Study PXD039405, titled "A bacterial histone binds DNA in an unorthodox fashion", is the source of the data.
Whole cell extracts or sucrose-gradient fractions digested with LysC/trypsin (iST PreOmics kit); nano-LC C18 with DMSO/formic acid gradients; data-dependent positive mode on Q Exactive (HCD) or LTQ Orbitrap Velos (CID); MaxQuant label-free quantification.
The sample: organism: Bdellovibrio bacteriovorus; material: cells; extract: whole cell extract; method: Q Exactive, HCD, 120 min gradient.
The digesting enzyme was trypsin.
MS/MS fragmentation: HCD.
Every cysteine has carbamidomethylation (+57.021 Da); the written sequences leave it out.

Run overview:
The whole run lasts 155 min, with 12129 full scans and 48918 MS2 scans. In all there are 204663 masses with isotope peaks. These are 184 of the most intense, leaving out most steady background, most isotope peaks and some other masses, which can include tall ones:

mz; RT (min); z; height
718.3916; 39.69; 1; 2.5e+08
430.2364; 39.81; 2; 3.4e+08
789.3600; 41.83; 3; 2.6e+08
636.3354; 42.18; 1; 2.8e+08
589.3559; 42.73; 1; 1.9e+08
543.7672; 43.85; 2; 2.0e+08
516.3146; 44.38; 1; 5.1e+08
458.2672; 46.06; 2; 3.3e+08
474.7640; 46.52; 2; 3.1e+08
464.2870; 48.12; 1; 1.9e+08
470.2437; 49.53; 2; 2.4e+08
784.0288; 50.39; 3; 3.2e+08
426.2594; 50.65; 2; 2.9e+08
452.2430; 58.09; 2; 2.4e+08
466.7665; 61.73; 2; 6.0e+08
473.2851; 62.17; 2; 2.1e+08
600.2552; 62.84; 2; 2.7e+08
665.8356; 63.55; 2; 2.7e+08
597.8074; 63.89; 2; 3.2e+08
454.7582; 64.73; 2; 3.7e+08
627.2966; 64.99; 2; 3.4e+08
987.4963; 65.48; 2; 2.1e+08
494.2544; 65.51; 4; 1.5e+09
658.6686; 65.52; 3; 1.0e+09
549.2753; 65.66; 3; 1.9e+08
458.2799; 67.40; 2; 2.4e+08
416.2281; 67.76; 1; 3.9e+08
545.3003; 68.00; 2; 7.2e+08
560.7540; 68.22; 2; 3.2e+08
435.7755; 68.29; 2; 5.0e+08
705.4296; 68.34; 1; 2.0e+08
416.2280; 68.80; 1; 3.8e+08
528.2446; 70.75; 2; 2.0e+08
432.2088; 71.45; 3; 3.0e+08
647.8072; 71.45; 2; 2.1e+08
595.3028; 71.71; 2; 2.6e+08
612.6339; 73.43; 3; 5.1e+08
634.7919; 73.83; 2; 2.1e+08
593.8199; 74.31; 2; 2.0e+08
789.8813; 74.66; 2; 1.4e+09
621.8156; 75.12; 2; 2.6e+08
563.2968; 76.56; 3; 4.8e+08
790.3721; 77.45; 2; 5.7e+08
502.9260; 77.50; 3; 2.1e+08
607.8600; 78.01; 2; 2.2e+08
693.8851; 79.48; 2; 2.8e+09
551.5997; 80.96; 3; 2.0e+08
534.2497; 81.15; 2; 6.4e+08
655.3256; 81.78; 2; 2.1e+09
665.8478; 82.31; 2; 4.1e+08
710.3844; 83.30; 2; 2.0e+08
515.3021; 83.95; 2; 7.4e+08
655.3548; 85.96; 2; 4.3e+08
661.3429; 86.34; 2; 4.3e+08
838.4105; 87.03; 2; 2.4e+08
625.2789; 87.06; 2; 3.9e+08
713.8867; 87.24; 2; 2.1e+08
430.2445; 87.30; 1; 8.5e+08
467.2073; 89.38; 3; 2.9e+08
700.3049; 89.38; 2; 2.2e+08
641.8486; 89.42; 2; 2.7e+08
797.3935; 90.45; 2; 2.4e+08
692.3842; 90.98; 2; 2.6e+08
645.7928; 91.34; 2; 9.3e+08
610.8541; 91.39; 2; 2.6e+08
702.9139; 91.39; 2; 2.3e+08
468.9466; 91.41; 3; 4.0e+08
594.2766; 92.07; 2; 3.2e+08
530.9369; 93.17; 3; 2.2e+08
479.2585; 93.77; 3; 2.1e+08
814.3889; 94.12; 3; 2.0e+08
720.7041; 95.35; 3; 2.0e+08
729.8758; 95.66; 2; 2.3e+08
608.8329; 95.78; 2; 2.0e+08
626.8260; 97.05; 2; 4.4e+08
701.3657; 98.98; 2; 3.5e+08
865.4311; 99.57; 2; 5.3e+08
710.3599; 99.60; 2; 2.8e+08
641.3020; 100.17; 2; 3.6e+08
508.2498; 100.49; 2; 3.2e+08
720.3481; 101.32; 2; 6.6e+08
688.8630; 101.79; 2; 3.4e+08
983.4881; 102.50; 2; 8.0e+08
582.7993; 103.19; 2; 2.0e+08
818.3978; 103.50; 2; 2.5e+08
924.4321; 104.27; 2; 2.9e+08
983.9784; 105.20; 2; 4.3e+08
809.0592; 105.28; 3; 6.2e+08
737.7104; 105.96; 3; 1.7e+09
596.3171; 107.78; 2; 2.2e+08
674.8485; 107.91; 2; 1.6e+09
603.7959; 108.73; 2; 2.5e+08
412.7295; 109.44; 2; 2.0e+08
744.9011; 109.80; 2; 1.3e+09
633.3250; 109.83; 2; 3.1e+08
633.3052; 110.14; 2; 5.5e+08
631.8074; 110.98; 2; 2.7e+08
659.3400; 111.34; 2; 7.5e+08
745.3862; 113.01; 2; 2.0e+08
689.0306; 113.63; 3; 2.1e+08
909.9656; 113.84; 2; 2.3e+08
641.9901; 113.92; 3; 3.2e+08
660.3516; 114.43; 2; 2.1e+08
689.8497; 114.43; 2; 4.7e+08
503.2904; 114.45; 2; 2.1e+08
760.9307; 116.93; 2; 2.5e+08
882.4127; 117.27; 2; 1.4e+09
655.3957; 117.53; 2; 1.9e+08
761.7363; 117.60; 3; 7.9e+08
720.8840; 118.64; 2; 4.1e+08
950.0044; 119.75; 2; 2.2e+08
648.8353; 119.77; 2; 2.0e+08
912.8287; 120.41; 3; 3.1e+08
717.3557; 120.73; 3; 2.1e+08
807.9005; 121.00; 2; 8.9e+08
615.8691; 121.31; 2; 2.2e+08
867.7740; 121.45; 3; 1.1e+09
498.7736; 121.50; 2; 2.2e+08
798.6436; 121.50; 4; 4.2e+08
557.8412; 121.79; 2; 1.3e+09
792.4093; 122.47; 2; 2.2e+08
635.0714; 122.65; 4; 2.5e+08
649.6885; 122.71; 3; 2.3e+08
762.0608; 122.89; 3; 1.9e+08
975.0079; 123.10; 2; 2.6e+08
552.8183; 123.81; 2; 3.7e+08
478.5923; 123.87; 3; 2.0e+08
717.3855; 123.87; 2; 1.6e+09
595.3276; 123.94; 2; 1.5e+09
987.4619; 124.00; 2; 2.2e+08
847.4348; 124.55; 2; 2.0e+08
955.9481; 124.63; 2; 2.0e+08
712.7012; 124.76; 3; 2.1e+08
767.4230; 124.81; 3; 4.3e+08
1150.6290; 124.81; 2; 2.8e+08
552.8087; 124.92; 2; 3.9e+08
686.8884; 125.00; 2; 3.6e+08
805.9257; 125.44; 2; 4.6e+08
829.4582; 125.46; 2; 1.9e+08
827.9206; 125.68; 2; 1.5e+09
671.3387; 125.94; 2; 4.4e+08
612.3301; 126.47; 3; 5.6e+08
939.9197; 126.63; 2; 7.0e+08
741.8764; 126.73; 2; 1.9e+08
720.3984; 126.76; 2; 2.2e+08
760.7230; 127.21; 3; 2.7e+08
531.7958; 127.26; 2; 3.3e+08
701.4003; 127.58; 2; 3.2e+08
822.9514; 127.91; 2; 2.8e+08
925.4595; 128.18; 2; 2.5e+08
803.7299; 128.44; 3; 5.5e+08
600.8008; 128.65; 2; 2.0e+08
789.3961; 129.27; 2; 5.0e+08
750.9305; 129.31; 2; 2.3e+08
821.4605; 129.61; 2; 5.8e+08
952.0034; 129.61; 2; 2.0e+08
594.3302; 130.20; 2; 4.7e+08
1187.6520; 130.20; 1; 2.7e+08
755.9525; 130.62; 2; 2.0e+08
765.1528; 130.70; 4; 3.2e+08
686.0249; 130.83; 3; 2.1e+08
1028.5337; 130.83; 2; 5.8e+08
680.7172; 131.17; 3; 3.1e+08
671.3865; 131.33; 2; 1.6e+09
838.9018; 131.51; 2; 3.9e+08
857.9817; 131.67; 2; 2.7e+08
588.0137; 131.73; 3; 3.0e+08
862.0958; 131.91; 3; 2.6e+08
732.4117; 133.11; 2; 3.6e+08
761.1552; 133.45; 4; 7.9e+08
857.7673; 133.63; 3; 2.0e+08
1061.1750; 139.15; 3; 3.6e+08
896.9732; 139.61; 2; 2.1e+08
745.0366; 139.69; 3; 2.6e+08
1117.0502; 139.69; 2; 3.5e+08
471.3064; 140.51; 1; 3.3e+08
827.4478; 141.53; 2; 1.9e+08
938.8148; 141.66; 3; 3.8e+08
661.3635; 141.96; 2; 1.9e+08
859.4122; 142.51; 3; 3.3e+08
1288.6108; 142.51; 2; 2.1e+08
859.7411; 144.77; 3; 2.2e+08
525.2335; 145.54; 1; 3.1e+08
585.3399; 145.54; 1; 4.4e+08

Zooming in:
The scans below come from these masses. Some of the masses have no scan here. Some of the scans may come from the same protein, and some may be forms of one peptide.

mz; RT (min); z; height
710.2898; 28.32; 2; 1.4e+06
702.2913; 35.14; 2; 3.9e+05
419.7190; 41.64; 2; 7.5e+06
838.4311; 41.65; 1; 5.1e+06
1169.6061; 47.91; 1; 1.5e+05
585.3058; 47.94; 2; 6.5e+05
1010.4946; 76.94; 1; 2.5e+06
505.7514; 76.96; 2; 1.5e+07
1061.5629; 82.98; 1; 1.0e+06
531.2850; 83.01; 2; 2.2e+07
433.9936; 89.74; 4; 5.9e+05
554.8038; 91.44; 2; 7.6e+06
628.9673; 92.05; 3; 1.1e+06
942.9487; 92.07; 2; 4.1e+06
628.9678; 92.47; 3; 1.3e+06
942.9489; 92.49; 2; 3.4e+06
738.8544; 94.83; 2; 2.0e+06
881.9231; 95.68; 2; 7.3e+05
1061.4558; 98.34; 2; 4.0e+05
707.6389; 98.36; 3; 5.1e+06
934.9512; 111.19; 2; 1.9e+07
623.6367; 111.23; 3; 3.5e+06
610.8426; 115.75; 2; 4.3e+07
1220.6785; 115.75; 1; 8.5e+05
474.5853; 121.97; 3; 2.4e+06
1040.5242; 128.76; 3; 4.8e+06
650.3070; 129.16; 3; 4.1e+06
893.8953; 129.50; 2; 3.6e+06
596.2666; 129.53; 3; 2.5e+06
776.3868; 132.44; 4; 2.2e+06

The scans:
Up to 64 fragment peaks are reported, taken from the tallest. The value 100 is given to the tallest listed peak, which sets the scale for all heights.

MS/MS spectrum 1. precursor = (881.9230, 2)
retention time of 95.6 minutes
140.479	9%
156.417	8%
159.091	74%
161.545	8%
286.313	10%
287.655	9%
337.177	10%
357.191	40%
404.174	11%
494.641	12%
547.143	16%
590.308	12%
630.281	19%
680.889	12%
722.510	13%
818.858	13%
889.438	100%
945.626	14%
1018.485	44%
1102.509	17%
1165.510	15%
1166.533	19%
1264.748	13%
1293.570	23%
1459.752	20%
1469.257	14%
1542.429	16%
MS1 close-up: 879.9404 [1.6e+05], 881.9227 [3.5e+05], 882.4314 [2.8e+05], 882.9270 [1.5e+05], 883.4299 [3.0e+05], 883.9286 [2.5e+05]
Interpretation: GLWLQM(ox)EPGATASTER
Match confidence: good, 90%
Explained peaks: W immonium (159.09) | b3 (357.19) | y9 (889.44) | y10 (1018.49) | y11 (1165.51) | y12 (1293.57)

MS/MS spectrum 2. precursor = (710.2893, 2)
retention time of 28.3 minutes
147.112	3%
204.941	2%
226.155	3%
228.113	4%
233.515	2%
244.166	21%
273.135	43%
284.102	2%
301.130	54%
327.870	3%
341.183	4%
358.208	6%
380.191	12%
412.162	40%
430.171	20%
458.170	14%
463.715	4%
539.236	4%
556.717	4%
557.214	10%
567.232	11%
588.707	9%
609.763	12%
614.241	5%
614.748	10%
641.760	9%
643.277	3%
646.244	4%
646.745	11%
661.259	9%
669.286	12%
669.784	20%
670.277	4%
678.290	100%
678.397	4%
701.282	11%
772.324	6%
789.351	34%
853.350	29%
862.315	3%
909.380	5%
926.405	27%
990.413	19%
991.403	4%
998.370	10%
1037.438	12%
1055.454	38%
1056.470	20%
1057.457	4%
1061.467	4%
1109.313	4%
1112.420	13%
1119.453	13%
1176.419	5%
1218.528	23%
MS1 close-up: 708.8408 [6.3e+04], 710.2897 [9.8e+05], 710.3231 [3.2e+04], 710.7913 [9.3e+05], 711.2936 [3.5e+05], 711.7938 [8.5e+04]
Interpretation: HYEHPNM(ox)DNPK + a sodium ion in place of a proton (+21.982 Da) (site open)
Match confidence: good, 90%
Explained peaks: y1 (147.11) | y2-H2O (226.16) | y2 (244.17) | a2 (273.14) | b2 (301.13) | y3-NH3 (341.18) | y3 (358.21) | b3-H2O (412.16) | b3 (430.17) | a4 (539.24) | b4 (567.23) | b9²⁺ (588.71) | y10-CH4SO²⁺ (609.76) | y10²⁺ (641.76) | parent-CH4SO²⁺ (678.29) | parent-H2O²⁺ (701.28) | y7-CH4SO (789.35) | y7 (853.35) | y8-CH4SO (926.41) | y8 (990.41) | b8-CH4SO (998.37) | y9-CH4SO (1055.45) | b9-CH4SO (1112.42) | y9 (1119.45) | b9 (1176.42)

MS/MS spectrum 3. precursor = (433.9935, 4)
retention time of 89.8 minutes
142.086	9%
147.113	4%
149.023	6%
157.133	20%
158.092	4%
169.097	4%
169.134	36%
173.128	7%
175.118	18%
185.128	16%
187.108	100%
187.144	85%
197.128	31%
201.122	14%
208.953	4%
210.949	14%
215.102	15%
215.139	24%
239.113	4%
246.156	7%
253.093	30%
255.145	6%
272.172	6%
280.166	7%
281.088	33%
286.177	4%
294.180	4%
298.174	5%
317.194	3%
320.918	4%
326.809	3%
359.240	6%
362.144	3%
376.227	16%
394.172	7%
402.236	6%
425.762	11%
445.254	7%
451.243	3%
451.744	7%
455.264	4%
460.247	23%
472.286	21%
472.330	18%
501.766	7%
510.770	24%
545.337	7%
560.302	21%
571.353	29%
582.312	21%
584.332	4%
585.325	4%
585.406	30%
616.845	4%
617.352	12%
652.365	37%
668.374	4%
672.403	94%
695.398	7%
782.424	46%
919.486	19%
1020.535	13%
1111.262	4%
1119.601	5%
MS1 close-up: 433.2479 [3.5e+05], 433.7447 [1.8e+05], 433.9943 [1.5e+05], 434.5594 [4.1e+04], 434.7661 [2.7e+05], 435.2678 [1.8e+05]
Interpretation: no peptide assigned

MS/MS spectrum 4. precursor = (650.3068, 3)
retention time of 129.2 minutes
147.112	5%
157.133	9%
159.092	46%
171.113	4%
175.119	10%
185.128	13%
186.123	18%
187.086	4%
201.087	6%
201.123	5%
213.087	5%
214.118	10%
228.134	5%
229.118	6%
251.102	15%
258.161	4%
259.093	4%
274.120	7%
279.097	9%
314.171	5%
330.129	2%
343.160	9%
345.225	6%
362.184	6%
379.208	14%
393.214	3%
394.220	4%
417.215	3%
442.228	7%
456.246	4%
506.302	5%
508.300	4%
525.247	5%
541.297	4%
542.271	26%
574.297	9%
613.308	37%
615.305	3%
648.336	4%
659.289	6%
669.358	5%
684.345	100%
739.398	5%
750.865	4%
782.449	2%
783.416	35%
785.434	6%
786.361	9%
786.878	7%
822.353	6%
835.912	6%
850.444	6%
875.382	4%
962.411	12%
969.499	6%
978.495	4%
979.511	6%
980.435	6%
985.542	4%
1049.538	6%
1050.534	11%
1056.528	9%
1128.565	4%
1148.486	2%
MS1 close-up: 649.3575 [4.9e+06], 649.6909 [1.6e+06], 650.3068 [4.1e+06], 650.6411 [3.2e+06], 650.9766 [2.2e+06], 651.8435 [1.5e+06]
Interpretation: LAEESEYASWVAAYGFR
Match confidence: firm, 99%
Explained peaks: a2 (157.13) | W immonium (159.09) | int. VA (171.11) | y1 (175.12) | b2 (185.13) | int. AE (201.09) | int. EE (259.09) | int. SW (274.12) | b3 (314.17) | int. AEE (330.13) | y3-NH3 (362.18) | y3 (379.21) | y4-NH3 (525.25) | y4 (542.27) | y5 (613.31) | b6 (659.29) | y6 (684.35) | y7 (783.42) | b7 (822.35) | b8-H2O (875.38) | b9-H2O (962.41) | y8 (969.50) | b9 (980.44) | y9 (1056.53) | b10-H2O (1148.49)

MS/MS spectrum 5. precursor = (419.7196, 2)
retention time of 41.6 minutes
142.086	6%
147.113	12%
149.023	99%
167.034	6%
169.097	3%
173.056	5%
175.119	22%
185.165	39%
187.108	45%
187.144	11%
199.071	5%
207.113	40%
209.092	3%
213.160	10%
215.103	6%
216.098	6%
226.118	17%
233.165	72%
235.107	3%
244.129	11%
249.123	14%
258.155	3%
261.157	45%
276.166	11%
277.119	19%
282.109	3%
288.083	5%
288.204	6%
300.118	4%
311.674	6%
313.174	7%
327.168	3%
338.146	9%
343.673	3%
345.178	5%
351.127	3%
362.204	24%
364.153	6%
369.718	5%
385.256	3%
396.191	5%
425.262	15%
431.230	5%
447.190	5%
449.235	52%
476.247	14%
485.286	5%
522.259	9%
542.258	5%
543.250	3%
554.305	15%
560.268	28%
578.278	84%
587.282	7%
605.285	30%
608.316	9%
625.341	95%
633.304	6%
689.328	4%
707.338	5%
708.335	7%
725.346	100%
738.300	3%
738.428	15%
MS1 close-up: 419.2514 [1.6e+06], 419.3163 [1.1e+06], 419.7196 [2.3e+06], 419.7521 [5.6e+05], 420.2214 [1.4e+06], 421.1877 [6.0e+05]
Interpretation: IFESTNK
Match confidence: firm, 99%
Explained peaks: y1 (147.11) | a2 (233.17) | y2-NH3 (244.13) | b2 (261.16) | y3-NH3 (345.18) | y3 (362.20) | int. FES (364.15) | y4-H2O (431.23) | y4 (449.24) | b5-H2O (560.27) | b5 (578.28) | y6-H2O (707.34) | y6 (725.35)

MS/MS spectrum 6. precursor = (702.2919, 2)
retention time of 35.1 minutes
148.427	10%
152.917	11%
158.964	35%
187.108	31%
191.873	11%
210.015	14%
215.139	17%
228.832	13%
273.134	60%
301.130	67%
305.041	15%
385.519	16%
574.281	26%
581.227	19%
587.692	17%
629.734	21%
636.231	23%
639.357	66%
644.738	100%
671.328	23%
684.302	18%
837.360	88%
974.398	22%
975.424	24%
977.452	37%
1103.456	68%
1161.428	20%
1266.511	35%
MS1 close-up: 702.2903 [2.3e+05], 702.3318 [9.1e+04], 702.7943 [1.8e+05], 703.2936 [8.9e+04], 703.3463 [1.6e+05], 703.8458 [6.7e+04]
Interpretation: HYEHPNMDNPK plus a sodium ion in place of a proton (+21.982 Da), site not determined
Match confidence: tentative, 40%
Explained peaks: a2 (273.13) | b2 (301.13) | y7 (837.36) | y8 (974.40) | y9 (1103.46) | y10 (1266.51)

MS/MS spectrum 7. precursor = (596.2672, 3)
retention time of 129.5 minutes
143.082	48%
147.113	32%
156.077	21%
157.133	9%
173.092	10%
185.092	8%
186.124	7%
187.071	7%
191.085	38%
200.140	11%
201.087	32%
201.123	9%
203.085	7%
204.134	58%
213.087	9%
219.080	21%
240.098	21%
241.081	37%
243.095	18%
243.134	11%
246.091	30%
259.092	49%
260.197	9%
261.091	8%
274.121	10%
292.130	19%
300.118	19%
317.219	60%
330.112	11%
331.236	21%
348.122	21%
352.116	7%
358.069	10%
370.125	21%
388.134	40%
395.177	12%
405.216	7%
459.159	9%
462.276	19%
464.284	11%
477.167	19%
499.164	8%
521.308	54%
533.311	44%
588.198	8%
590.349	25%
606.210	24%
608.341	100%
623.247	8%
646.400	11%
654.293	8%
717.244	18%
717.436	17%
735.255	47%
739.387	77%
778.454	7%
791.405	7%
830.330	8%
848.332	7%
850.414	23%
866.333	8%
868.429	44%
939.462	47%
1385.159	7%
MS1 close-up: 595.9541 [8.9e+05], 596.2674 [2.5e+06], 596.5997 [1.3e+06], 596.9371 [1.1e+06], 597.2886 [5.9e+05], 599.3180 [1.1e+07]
Interpretation: SMEEEEIAEMSGFLGK
Match confidence: firm, 99%
Explained peaks: y1 (147.11) | int. AE-CO (173.09) | y2-H2O (186.12) | a2 (191.09) | int. AE (201.09) | y2 (204.13) | b2 (219.08) | int. EE-H2O (241.08) | int. EI (243.13) | int. EE (259.09) | int. ME (261.09) | int. SGF-H2O (274.12) | int. SGF (292.13) | y3 (317.22) | b3-H2O (330.11) | b3 (348.12) | int. EEE-H2O (370.13) | int. EEE (388.13) | int. SGFL (405.22) | b4-H2O (459.16) | y4 (464.28) | b4 (477.17) | y5 (521.31) | b5-H2O (588.20) | b5 (606.21) | y6 (608.34) | b6-H2O (717.24) | b6 (735.26) | y7 (739.39) | b7-H2O (830.33) | b7 (848.33) | y8-H2O (850.41) | y8 (868.43) | y9 (939.46)

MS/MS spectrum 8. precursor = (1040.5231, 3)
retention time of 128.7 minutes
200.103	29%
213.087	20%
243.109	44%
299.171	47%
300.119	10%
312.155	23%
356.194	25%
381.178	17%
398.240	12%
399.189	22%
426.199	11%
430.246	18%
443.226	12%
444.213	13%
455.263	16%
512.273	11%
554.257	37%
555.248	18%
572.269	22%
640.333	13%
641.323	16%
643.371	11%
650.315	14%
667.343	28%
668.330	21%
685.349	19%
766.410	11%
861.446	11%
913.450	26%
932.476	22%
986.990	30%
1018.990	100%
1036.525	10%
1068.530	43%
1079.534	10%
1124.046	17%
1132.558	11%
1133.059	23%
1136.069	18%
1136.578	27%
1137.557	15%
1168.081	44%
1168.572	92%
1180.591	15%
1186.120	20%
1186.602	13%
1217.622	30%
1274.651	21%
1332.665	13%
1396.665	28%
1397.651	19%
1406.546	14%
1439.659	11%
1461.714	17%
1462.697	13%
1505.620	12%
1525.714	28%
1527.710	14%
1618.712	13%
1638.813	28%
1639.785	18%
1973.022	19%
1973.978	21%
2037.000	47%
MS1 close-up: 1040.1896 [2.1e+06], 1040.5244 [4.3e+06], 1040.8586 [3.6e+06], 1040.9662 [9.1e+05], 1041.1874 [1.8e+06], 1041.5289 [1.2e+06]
Interpretation: ETVNQLVAQVPDSVIESETFAM(ox)AGRPWK with an M+1 precursor
Match confidence: firm, 99%
Explained peaks: int. AQ (200.10) | b2-H2O (213.09) | int. NQ (243.11) | int. VAQ (299.17) | int. PDS (300.12) | b3-H2O (312.16) | int. NQL (356.19) | int. VAQV (398.24) | int. VPDS (399.19) | b4-H2O (426.20) | y3 (430.25) | int. TVNQ (443.23) | b4 (444.21) | int. VNQL (455.26) | int. PDSVI (512.27) | b5-H2O (554.26) | b5-NH3 (555.25) | b5 (572.27) | y5 (643.37) | b6-H2O (667.34) | b6-NH3 (668.33) | b6 (685.35) | b7-H2O (766.41) | y7 (861.45) | y8 (932.48) | y18-CH4SO²⁺ (986.99) | y18²⁺ (1018.99) | y19-CH4SO²⁺ (1036.53) | y19²⁺ (1068.53) | y9 (1079.53) | y20-NH3²⁺ (1124.05) | y20²⁺ (1132.56) | y20²⁺+i (1133.06) | y21²⁺ (1168.08) | y10 (1180.59) | y22²⁺ (1217.62) | y12-CH4SO (1332.67) | y12 (1396.67) | y13-CH4SO (1461.71) | y13 (1525.71) | y14 (1638.81) | y18 (2037.00)

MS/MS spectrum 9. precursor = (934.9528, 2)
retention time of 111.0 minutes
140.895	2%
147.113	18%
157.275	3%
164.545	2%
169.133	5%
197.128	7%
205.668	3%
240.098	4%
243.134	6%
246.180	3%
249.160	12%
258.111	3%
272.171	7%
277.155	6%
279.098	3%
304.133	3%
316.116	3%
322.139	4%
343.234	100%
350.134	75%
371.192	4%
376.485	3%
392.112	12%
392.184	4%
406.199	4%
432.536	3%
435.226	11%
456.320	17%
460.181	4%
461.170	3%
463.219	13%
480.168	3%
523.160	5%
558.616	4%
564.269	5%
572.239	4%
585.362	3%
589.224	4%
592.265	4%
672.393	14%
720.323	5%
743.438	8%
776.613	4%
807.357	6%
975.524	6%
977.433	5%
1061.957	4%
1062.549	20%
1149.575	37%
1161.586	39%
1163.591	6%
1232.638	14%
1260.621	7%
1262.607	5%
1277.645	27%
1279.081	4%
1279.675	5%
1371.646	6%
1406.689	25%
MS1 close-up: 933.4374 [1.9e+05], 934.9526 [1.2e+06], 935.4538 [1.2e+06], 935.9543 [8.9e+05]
Interpretation: ADYLEQSSTMASEIPVK
Match confidence: firm, 99%
Explained peaks: y1 (147.11) | int. PV-CO (169.13) | int. PV (197.13) | int. EQ-H2O (240.10) | int. LE (243.13) | y2 (246.18) | int. YL-CO (249.16) | int. EQ (258.11) | int. YL (277.16) | int. DY (279.10) | int. TMA (304.13) | a3 (322.14) | y3 (343.23) | b3 (350.13) | int. LEQ (371.19) | int. DYL (392.18) | int. YLE (406.20) | a4 (435.23) | y4 (456.32) | b4 (463.22) | a5 (564.27) | y5 (585.36) | b5 (592.27) | y6 (672.39) | b6 (720.32) | y7 (743.44) | b7 (807.36) | y9 (975.52) | b9-H2O (977.43) | y10 (1062.55) | y11 (1149.58) | y12-NH3 (1260.62) | y12 (1277.65) | y13 (1406.69)

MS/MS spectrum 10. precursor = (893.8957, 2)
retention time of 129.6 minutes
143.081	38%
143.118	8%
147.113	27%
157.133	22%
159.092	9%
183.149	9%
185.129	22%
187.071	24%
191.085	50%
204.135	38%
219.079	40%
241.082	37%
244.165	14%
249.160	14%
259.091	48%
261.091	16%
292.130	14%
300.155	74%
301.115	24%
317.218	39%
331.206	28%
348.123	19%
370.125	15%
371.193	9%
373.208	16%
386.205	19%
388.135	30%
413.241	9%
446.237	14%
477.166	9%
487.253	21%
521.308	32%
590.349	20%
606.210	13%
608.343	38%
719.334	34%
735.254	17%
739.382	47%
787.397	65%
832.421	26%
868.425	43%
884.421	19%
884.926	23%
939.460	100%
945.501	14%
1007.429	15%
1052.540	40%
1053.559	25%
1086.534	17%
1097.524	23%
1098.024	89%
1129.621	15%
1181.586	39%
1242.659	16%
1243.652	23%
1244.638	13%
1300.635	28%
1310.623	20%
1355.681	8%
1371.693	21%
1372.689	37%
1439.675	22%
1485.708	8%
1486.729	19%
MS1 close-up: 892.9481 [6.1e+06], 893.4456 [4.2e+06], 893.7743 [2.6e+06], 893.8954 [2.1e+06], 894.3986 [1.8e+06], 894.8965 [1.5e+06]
The same neutral mass as scan 7, at another charge and at about the same time. The peaks in common include scan 7's y1, y2, y3, y5, y6, y7, y8 and y9.
Interpretation: SMEEEEIAEMSGFLGK
Match confidence: firm, 99%
Explained peaks: y1 (147.11) | a2 (191.09) | y2 (204.14) | b2 (219.08) | int. SGF (292.13) | y3 (317.22) | b3 (348.12) | int. EEE-H2O (370.13) | int. EEE (388.14) | b4 (477.17) | y5 (521.31) | b5 (606.21) | y6 (608.34) | b6 (735.25) | y7 (739.38) | y8 (868.43) | y9 (939.46) | y10 (1052.54) | y11 (1181.59) | y12 (1310.62) | y13 (1439.68)

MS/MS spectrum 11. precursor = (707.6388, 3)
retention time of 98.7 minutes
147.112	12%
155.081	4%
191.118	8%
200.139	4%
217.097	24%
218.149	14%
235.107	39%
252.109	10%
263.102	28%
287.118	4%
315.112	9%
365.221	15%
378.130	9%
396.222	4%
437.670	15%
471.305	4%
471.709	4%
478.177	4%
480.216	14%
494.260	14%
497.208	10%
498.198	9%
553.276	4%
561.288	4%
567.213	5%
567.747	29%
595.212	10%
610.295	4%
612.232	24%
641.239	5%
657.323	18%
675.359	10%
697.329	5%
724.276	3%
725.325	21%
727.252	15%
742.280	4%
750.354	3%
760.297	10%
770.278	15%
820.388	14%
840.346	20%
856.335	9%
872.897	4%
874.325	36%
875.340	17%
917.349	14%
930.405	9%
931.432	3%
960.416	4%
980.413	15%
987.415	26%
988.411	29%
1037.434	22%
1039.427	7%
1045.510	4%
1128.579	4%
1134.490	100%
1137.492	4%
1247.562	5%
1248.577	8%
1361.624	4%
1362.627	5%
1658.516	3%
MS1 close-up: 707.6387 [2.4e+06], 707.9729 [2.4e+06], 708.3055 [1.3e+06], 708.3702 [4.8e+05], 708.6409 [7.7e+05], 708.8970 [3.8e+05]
Interpretation: FDDGSTHNIPGCYYEFAK
Match confidence: good, 85%
Other candidates: FDDGSTHNLPGCYYEFAK - speculative, 10%
Explained peaks, taking the likeliest candidate: y1 (147.11) | int. PG (155.08) | y2-H2O (200.14) | y2 (218.15) | a2 (235.11) | int. HN (252.11) | b2 (263.10) | int. PGC (315.11) | y3 (365.22) | b3 (378.13) | b8²⁺ (437.67) | int. PGCY (478.18) | y4 (494.26) | y9²⁺ (567.75) | int. PGCYY (641.24) | y5 (657.32) | b13-NH3²⁺ (724.28) | b7-H2O (742.28) | b7 (760.30) | int. PGCYYE (770.28) | y6 (820.39) | b8 (874.33) | y7 (980.41) | b9 (987.42) | b9+i (988.41) | y8 (1037.43) | y9 (1134.49) | y10 (1247.56) | y11 (1361.62) | y11+i (1362.63)

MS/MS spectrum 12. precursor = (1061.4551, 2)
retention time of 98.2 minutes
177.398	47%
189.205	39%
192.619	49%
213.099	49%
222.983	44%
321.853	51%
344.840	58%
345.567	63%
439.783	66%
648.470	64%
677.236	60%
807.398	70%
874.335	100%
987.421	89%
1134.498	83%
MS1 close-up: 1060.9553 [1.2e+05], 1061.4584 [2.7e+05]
Interpretation: FDDGSTHNIPGCYYEFAK with an M+1 precursor
Match confidence: tentative, 50%
Other candidates: FDDGSTHNLPGCYYEFAK with an M+1 precursor - speculative, 10%
Explained peaks, taking the likeliest candidate: b8 (874.34) | b9 (987.42) | y9 (1134.50)

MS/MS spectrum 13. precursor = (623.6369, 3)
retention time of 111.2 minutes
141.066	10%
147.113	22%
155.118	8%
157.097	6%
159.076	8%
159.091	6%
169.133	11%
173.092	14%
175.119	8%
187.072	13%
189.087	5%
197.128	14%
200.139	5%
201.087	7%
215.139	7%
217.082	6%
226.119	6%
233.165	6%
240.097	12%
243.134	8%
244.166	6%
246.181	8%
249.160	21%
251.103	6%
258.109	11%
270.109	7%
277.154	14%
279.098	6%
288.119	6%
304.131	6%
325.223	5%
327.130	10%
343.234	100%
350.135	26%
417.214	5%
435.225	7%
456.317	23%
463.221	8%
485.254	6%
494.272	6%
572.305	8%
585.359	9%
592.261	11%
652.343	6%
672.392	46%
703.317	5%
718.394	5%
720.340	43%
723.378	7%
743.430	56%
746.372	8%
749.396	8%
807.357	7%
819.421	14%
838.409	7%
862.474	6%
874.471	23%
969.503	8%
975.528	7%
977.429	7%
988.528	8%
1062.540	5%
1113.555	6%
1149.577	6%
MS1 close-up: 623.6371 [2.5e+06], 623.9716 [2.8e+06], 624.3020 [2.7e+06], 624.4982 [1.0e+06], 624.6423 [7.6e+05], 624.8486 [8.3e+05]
Same neutral mass as scan 9, in a different charge state and at about the same time. Recurring here: scan 9's y2, y3, y4, y5, y6, y7, y10 and y11.
Interpretation: ADYLEQSSTMASEIPVK
Match confidence: firm, 99%
Explained peaks: y1 (147.11) | a2 (159.08) | int. PV-CO (169.13) | b2 (187.07) | int. ST (189.09) | int. PV (197.13) | int. LE-CO (215.14) | int. SE (217.08) | int. EQ-H2O (240.10) | int. LE (243.13) | y2 (246.18) | int. YL-CO (249.16) | int. DY-CO (251.10) | int. EQ (258.11) | int. ASE-H2O (270.11) | int. YL (277.15) | int. DY (279.10) | int. ASE (288.12) | int. TMA (304.13) | y3-H2O (325.22) | y3 (343.23) | b3 (350.14) | a4 (435.23) | y4 (456.32) | b4 (463.22) | y5 (585.36) | b5 (592.26) | y6 (672.39) | y7 (743.43) | b7 (807.36) | y8 (874.47) | b9-H2O (977.43) | y10 (1062.54) | y11 (1149.58)

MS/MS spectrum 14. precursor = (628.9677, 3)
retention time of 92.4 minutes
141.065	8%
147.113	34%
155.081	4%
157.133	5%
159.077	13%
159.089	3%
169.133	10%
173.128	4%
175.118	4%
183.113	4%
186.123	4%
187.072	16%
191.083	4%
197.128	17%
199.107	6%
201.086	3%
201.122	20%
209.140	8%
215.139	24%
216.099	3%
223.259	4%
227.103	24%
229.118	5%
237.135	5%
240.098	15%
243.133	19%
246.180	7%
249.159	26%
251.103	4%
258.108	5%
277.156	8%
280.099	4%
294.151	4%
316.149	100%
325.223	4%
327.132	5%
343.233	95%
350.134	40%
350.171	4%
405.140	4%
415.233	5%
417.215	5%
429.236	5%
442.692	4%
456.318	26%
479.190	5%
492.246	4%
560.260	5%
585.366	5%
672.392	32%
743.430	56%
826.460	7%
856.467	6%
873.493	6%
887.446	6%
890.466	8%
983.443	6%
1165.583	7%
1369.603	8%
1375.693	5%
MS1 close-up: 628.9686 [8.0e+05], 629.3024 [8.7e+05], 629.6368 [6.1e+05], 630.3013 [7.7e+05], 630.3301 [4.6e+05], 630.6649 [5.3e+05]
Compared with scan 9, the neutral mass is about 15.99 Da heavier. Shared peaks include that scan's b3, y1, y2, y3, y4, y5, y6 and y7. Moved by the same mass: scan 9's y11 to 1165.58.
Interpretation: ADYLEQSSTM(ox)ASEIPVK
Match confidence: firm, 99%
Explained peaks: y1 (147.11) | a2 (159.08) | int. PV-CO (169.13) | b2 (187.07) | int. PV (197.13) | int. LE-CO (215.14) | int. QS (216.10) | int. EQ-H2O (240.10) | int. LE (243.13) | y2 (246.18) | int. YL-CO (249.16) | int. EQ (258.11) | int. YL (277.16) | y3-H2O (325.22) | y3 (343.23) | b3 (350.13) | y4 (456.32) | y5 (585.37) | y6 (672.39) | y7 (743.43) | y8 (890.47) | y11 (1165.58)

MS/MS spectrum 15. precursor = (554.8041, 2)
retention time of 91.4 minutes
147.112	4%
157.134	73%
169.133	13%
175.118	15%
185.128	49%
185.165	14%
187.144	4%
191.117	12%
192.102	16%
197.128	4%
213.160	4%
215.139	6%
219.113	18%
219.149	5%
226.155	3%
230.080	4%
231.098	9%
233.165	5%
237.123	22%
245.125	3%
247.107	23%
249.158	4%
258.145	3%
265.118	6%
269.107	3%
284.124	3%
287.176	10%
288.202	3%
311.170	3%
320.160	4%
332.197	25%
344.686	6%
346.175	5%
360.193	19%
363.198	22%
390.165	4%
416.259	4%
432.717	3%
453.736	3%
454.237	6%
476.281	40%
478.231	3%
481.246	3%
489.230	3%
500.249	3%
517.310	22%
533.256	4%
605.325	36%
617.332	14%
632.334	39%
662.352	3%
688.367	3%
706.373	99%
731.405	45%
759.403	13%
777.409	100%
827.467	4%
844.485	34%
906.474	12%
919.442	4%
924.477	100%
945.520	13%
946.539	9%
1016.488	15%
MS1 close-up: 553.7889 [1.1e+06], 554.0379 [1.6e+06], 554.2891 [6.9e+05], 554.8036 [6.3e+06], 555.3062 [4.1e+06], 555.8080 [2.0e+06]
Interpretation: ALFATEITSR
Match confidence: firm, 99%
Explained peaks: a2 (157.13) | y1 (175.12) | b2 (185.13) | int. IT-CO (187.14) | int. FA-CO (191.12) | int. IT-H2O (197.13) | int. IT (215.14) | int. FA (219.11) | int. TE (231.10) | y2-NH3 (245.13) | int. FAT (320.16) | b3 (332.20) | y6-H2O²⁺ (344.69) | y3-NH3 (346.18) | y3 (363.20) | y8-H2O²⁺ (453.74) | y4 (476.28) | y5 (605.33) | y6-H2O (688.37) | y6 (706.37) | y7-H2O (759.40) | y7 (777.41) | y8-H2O (906.47) | y8 (924.48)
Probable co-eluting peptide: KPYEVVVLMHPDASLEEQK, charge 4, m/z 553.79; its peaks: y1 (147.11) | b2 (226.16) | y4 (533.26) | b5 (617.33) | y8 (919.44) | y9 (1016.49)

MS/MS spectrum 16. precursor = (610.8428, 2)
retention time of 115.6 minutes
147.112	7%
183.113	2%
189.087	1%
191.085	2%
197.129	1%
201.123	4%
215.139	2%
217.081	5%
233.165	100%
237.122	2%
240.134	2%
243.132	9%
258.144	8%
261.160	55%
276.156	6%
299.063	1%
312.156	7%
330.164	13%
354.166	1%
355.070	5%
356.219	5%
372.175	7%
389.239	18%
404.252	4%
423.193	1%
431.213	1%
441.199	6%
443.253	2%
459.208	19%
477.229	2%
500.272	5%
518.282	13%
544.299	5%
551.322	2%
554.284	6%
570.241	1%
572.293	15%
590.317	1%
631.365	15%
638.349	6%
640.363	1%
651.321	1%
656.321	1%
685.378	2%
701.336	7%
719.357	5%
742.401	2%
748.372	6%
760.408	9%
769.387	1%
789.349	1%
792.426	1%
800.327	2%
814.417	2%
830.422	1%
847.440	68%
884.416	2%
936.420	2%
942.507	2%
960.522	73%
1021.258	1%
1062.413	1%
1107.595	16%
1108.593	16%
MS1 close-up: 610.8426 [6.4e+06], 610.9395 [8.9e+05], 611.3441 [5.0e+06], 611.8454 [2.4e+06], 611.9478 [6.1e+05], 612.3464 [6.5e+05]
Interpretation: IFISELELEK
Match confidence: firm, 99%
Explained peaks: y1 (147.11) | int. IS-H2O (183.11) | int. SE-CO (189.09) | int. IS (201.12) | int. EL-CO (215.14) | int. SE (217.08) | a2 (233.17) | int. EL (243.13) | y2-H2O (258.14) | b2 (261.16) | y2 (276.16) | int. ISE-H2O (312.16) | int. ISE (330.16) | int. ELE-H2O (354.17) | int. LEL (356.22) | int. ELE (372.18) | y3 (389.24) | int. ISEL (443.25) | int. SELE (459.21) | y4-H2O (500.27) | y4 (518.28) | b5 (590.32) | y5 (631.37) | y6-H2O (742.40) | y6 (760.41) | y7-NH3 (830.42) | y7 (847.44) | y8-H2O (942.51) | y8 (960.52) | y9 (1107.60) | y9+i (1108.59)
Probable co-eluting peptide: SMIHDDTFDMSFSGLK, charge 3, m/z 610.94; its peaks: y4 (404.25) | y5 (551.32) | y6 (638.35) | y7 (769.39) | b7 (800.33) | y8 (884.42) | b9 (1062.41)

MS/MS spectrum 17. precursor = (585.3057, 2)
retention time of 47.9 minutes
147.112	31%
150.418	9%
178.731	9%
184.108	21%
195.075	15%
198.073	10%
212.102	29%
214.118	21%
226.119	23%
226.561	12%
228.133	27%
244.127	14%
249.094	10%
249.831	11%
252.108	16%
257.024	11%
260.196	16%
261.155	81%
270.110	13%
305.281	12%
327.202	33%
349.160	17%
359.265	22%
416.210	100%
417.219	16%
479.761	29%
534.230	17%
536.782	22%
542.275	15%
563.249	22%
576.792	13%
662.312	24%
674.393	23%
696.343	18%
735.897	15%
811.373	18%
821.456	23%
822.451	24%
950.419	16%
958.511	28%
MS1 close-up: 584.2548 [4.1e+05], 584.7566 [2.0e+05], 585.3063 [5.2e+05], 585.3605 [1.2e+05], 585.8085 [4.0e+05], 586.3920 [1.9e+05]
Interpretation: PNHFTVNVNK
Match confidence: firm, 99%
Explained peaks: y1 (147.11) | a2 (184.11) | b2-NH3 (195.08) | b2 (212.10) | int. VN (214.12) | y2-NH3 (244.13) | int. NH (252.11) | y2 (261.16) | b3 (349.16) | y8²⁺ (479.76) | y9²⁺ (536.78) | parent-NH3²⁺ (576.79) | y6 (674.39) | b6 (696.34) | y7 (821.46) | y8 (958.51)

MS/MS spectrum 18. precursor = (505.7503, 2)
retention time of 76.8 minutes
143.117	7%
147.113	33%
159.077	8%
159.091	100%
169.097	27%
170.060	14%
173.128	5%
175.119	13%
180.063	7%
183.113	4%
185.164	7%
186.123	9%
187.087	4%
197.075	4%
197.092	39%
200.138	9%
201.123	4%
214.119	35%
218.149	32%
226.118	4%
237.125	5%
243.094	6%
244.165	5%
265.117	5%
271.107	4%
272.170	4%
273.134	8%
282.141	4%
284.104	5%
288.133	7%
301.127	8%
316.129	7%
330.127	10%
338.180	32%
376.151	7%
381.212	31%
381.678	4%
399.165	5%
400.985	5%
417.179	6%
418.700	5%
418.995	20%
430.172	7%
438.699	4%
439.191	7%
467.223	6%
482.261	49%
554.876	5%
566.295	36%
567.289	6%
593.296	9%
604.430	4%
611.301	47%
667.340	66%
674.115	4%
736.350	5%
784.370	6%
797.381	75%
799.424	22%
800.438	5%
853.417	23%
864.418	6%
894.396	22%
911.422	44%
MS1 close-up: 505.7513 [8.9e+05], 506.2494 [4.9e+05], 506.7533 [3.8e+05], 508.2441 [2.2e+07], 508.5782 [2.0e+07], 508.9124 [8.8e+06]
Interpretation: VNWETYAK
Match confidence: firm, 99%
Explained peaks: y1 (147.11) | W immonium (159.09) | a2 (186.12) | b2-NH3 (197.09) | y2-H2O (200.14) | y2-NH3 (201.12) | b2 (214.12) | y2 (218.15) | int. TY (265.12) | int. NW-CO (273.13) | int. WE-CO (288.13) | int. NW (301.13) | int. WE (316.13) | y3 (381.21) | int. WET-H2O (399.17) | int. WET (417.18) | int. NWE (430.17) | y4 (482.26) | y5-H2O (593.30) | y5 (611.30) | y6 (797.38) | y7-NH3 (894.40) | y7 (911.42)

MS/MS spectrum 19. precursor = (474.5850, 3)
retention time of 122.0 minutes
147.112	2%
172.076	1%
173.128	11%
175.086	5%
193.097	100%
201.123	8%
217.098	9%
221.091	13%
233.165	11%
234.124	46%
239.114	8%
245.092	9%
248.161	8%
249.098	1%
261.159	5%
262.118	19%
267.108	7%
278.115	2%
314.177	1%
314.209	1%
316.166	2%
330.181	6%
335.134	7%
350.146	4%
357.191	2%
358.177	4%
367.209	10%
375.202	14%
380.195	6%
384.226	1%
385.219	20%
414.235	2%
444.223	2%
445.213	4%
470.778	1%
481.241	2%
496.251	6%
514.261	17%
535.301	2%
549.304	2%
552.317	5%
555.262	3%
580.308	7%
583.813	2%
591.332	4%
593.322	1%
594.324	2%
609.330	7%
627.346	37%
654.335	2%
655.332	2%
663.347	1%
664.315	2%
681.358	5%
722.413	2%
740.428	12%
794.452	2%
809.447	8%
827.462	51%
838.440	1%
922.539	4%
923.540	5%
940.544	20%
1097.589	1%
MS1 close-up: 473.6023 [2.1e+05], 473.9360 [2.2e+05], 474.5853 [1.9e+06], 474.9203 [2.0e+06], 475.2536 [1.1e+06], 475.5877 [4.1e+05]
Interpretation: GYNFLSILEHTK
Match confidence: firm, 99%
Explained peaks: y1 (147.11) | int. LS-CO (173.13) | a2 (193.10) | int. LS (201.12) | b2 (221.09) | int. FL-CO (233.17) | int. NF-CO (234.12) | int. HT (239.11) | y2 (248.16) | int. EH-H2O (249.10) | int. FL (261.16) | int. NF (262.12) | int. EH (267.11) | int. YN (278.12) | y5²⁺ (314.18) | int. LSI (314.21) | b3 (335.13) | y3-H2O (367.21) | int. NFL (375.20) | int. LEH (380.20) | y3 (385.22) | y7²⁺ (414.24) | y8²⁺ (470.78) | int. LEHT (481.24) | y4-H2O (496.25) | y4 (514.26) | y9-H2O²⁺ (535.30) | y5-H2O (609.33) | y5 (627.35) | b6-H2O (664.32) | y6-H2O (722.41) | y6 (740.43) | y7-H2O (809.45) | y7 (827.46) | y8-H2O (922.54) | y8 (940.54)

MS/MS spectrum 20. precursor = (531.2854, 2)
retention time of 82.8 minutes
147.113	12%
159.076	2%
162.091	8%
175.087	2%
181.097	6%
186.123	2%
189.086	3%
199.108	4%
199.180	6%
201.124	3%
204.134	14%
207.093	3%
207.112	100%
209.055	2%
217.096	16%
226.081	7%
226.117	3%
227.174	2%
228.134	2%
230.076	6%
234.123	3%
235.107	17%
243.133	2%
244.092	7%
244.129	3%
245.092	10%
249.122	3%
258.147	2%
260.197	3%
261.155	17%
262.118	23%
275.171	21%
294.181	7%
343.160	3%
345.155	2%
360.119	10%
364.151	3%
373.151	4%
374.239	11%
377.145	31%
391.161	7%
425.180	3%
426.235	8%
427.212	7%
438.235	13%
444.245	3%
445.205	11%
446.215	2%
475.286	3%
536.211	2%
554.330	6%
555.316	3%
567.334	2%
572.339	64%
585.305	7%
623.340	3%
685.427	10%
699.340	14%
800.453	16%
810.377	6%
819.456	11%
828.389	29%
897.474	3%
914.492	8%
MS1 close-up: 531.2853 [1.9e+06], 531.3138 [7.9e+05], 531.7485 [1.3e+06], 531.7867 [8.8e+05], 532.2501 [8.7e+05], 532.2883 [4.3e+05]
Interpretation: FNDLPTLNK
Match confidence: firm, 99%
Explained peaks: y1 (147.11) | a2 (234.12) | y2-NH3 (244.13) | b2-NH3 (245.09) | y2 (261.16) | b2 (262.12) | int. NDL (343.16) | b3-NH3 (360.12) | y3 (374.24) | b3 (377.15) | int. PTLN (426.24) | y4 (475.29) | y5-H2O (554.33) | y5-NH3 (555.32) | y5 (572.34) | y6 (685.43) | y7 (800.45) | y8-NH3 (897.47) | y8 (914.49)

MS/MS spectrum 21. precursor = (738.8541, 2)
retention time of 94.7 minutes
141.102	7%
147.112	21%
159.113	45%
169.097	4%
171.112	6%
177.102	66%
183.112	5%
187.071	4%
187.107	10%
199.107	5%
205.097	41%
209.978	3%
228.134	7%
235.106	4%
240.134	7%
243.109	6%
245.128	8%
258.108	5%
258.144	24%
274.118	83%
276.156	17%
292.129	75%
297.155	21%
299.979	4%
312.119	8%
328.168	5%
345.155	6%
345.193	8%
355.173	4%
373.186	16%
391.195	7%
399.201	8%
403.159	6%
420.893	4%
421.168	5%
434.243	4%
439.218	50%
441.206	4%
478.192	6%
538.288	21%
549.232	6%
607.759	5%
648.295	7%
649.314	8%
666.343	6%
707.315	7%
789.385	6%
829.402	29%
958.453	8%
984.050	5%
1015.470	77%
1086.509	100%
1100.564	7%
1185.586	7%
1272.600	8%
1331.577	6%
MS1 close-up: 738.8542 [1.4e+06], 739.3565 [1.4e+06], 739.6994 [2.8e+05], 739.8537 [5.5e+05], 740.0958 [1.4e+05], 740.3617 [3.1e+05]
Interpretation: GFSVAGEYQVYEK
Match confidence: firm, 99%
Explained peaks: y1 (147.11) | int. SV-CO (159.11) | int. SV-H2O (169.10) | int. VA (171.11) | a2 (177.10) | int. GE (187.07) | int. SV (187.11) | b2 (205.10) | int. QV (228.13) | int. FS (235.11) | int. AGE (258.11) | y2-H2O (258.14) | b3-H2O (274.12) | y2 (276.16) | b3 (292.13) | b4-H2O (373.19) | b4 (391.20) | int. EYQ-H2O (403.16) | int. EYQ (421.17) | y3 (439.22) | int. GEYQ (478.19) | y4 (538.29) | b7 (648.30) | y5-NH3 (649.31) | y5 (666.34) | y6 (829.40) | y7 (958.45) | y8 (1015.47) | y9 (1086.51) | y10 (1185.59) | y11 (1272.60)

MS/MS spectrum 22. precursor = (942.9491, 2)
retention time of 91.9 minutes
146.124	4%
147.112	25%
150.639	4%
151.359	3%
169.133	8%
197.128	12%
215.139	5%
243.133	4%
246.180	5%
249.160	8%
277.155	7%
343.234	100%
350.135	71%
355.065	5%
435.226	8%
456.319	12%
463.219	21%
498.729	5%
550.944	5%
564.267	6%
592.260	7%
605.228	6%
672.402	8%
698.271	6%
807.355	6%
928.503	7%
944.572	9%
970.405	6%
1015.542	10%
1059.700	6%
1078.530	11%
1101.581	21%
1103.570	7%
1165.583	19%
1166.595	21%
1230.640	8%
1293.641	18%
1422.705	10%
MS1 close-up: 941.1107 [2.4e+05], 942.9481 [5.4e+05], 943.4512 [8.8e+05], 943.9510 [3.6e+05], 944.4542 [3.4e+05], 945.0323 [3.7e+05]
Same neutral mass as scan 14, in a different charge state and at about the same time. Recurring here: scan 14's b3, y1, y2, y3, y4, y6 and y11.
Interpretation: ADYLEQSSTM(ox)ASEIPVK
Match confidence: firm, 99%
Explained peaks: y1 (147.11) | int. PV-CO (169.13) | int. PV (197.13) | int. LE-CO (215.14) | int. LE (243.13) | y2 (246.18) | int. YL-CO (249.16) | int. YL (277.16) | y3 (343.23) | b3 (350.14) | a4 (435.23) | y4 (456.32) | b4 (463.22) | a5 (564.27) | b5 (592.26) | y6 (672.40) | b7 (807.36) | y10 (1078.53) | y11-CH4SO (1101.58) | y11 (1165.58) | y11+i (1166.60) | y12 (1293.64) | y13 (1422.71)

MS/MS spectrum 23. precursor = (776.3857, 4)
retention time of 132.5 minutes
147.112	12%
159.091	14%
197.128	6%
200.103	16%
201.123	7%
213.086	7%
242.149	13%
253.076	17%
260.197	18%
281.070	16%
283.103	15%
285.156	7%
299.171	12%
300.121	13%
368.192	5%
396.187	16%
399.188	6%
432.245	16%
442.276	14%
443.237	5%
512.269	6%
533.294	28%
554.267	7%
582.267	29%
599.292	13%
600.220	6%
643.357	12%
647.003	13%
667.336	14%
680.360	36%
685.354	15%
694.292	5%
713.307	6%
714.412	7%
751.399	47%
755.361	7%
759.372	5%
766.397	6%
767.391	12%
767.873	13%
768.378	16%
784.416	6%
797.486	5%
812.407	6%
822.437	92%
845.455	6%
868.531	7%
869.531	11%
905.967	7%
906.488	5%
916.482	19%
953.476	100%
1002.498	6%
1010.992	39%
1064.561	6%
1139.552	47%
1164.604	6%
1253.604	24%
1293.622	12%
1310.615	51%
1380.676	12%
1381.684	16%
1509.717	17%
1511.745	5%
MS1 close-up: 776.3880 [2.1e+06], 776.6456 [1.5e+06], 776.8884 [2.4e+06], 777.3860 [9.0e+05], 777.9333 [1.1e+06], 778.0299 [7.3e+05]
Interpretation: ETVNQLVAQVPDSVIESETFAMAGRPWK
Match confidence: good, 90%
Explained peaks: y1 (147.11) | W immonium (159.09) | b2-H2O (213.09) | int. VAQ (299.17) | int. PDS (300.12) | int. VPDS (399.19) | int. PDSVI (512.27) | b5-H2O (554.27) | y5 (643.36) | b6-H2O (667.34) | b6 (685.35) | y6 (714.41) | y13²⁺ (755.36) | b7-H2O (766.40) | b7-NH3 (767.39) | b7 (784.42) | y7 (845.46) | y8 (916.48) | y17-H2O²⁺ (953.48) | y18-NH3²⁺ (1002.50) | y18²⁺ (1010.99) | b10-H2O (1064.56) | y10 (1164.60) | y11 (1293.62) | y12 (1380.68) | b13 (1381.68) | y13 (1509.72)

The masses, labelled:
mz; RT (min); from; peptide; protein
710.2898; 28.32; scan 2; HYEHPNM(ox)DNPK + a sodium ion in place of a proton (+21.982 Da) (site open); 2-oxoadipate dioxygenase/decarboxylase (Q6MKH3)
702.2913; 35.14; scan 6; HYEHPNMDNPK, carrying a sodium ion in place of a proton (+21.982 Da) at an undetermined site (only a guess); 2-oxoadipate dioxygenase/decarboxylase (Q6MKH3), if the peptide is right
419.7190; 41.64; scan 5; IFESTNK; 2-oxoadipate dioxygenase/decarboxylase (Q6MKH3)
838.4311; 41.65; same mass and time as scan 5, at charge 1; IFESTNK; 2-oxoadipate dioxygenase/decarboxylase (Q6MKH3)
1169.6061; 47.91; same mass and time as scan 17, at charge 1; PNHFTVNVNK; 2-oxoadipate dioxygenase/decarboxylase (Q6MKH3)
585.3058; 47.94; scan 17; PNHFTVNVNK; 2-oxoadipate dioxygenase/decarboxylase (Q6MKH3)
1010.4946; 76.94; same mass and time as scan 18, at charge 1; VNWETYAK; 2-oxoadipate dioxygenase/decarboxylase (Q6MKH3)
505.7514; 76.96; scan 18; VNWETYAK; 2-oxoadipate dioxygenase/decarboxylase (Q6MKH3)
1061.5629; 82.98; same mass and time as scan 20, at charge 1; FNDLPTLNK; 2-oxoadipate dioxygenase/decarboxylase (Q6MKH3)
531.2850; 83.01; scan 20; FNDLPTLNK; 2-oxoadipate dioxygenase/decarboxylase (Q6MKH3)
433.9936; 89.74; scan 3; unassigned; -
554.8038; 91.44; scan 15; ALFATEITSR; Uncharacterized protein (Q6MK85)
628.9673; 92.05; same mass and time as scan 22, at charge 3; ADYLEQSSTM(ox)ASEIPVK; 2-oxoadipate dioxygenase/decarboxylase (Q6MKH3)
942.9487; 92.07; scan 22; ADYLEQSSTM(ox)ASEIPVK; 2-oxoadipate dioxygenase/decarboxylase (Q6MKH3)
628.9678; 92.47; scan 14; ADYLEQSSTM(ox)ASEIPVK; 2-oxoadipate dioxygenase/decarboxylase (Q6MKH3)
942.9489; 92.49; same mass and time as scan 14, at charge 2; ADYLEQSSTM(ox)ASEIPVK; 2-oxoadipate dioxygenase/decarboxylase (Q6MKH3)
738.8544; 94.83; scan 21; GFSVAGEYQVYEK; Uncharacterized protein (Q6MK85)
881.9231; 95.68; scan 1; GLWLQM(ox)EPGATASTER; Uncharacterized protein (Q6MK85)
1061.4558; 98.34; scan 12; FDDGSTHNIPGCYYEFAK with an M+1 precursor (uncertain); 2-oxoadipate dioxygenase/decarboxylase (Q6MKH3), if the peptide is right
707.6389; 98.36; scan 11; FDDGSTHNIPGCYYEFAK; 2-oxoadipate dioxygenase/decarboxylase (Q6MKH3)
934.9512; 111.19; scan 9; ADYLEQSSTMASEIPVK; 2-oxoadipate dioxygenase/decarboxylase (Q6MKH3)
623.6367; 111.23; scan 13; ADYLEQSSTMASEIPVK; 2-oxoadipate dioxygenase/decarboxylase (Q6MKH3)
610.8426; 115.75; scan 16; IFISELELEK; 2-oxoadipate dioxygenase/decarboxylase (Q6MKH3)
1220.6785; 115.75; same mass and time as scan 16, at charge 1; IFISELELEK; 2-oxoadipate dioxygenase/decarboxylase (Q6MKH3)
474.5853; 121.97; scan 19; GYNFLSILEHTK; Uncharacterized protein (Q6MK85)
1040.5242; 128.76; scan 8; ETVNQLVAQVPDSVIESETFAM(ox)AGRPWK with an M+1 precursor; 2-oxoadipate dioxygenase/decarboxylase (Q6MKH3)
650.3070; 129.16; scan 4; LAEESEYASWVAAYGFR; 2-oxoadipate dioxygenase/decarboxylase (Q6MKH3)
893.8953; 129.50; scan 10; SMEEEEIAEMSGFLGK; Uncharacterized protein (Q6MK85)
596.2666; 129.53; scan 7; SMEEEEIAEMSGFLGK; Uncharacterized protein (Q6MK85)
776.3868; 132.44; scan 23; ETVNQLVAQVPDSVIESETFAMAGRPWK; 2-oxoadipate dioxygenase/decarboxylase (Q6MKH3)

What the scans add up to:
- Scans 1, 7, 10, 15, 19 and 21: 5 peptides of Uncharacterized protein (Bd2525, Q6MK85). These scans cover residues 67-76, 82-97, 112-127, 250-262 and 331-342 of its 399 residues.
- Scans 2, 4, 5, 8, 9, 11, 13, 14, 16, 17, 18, 20, 22 and 23: 10 peptides of 2-oxoadipate dioxygenase/decarboxylase (Bd2420, Q6MKH3). These scans cover residues 82-102, 109-171, 175-183, 204-238 and 259-265 of its 267 residues. Scans 6 and 12 may belong here too.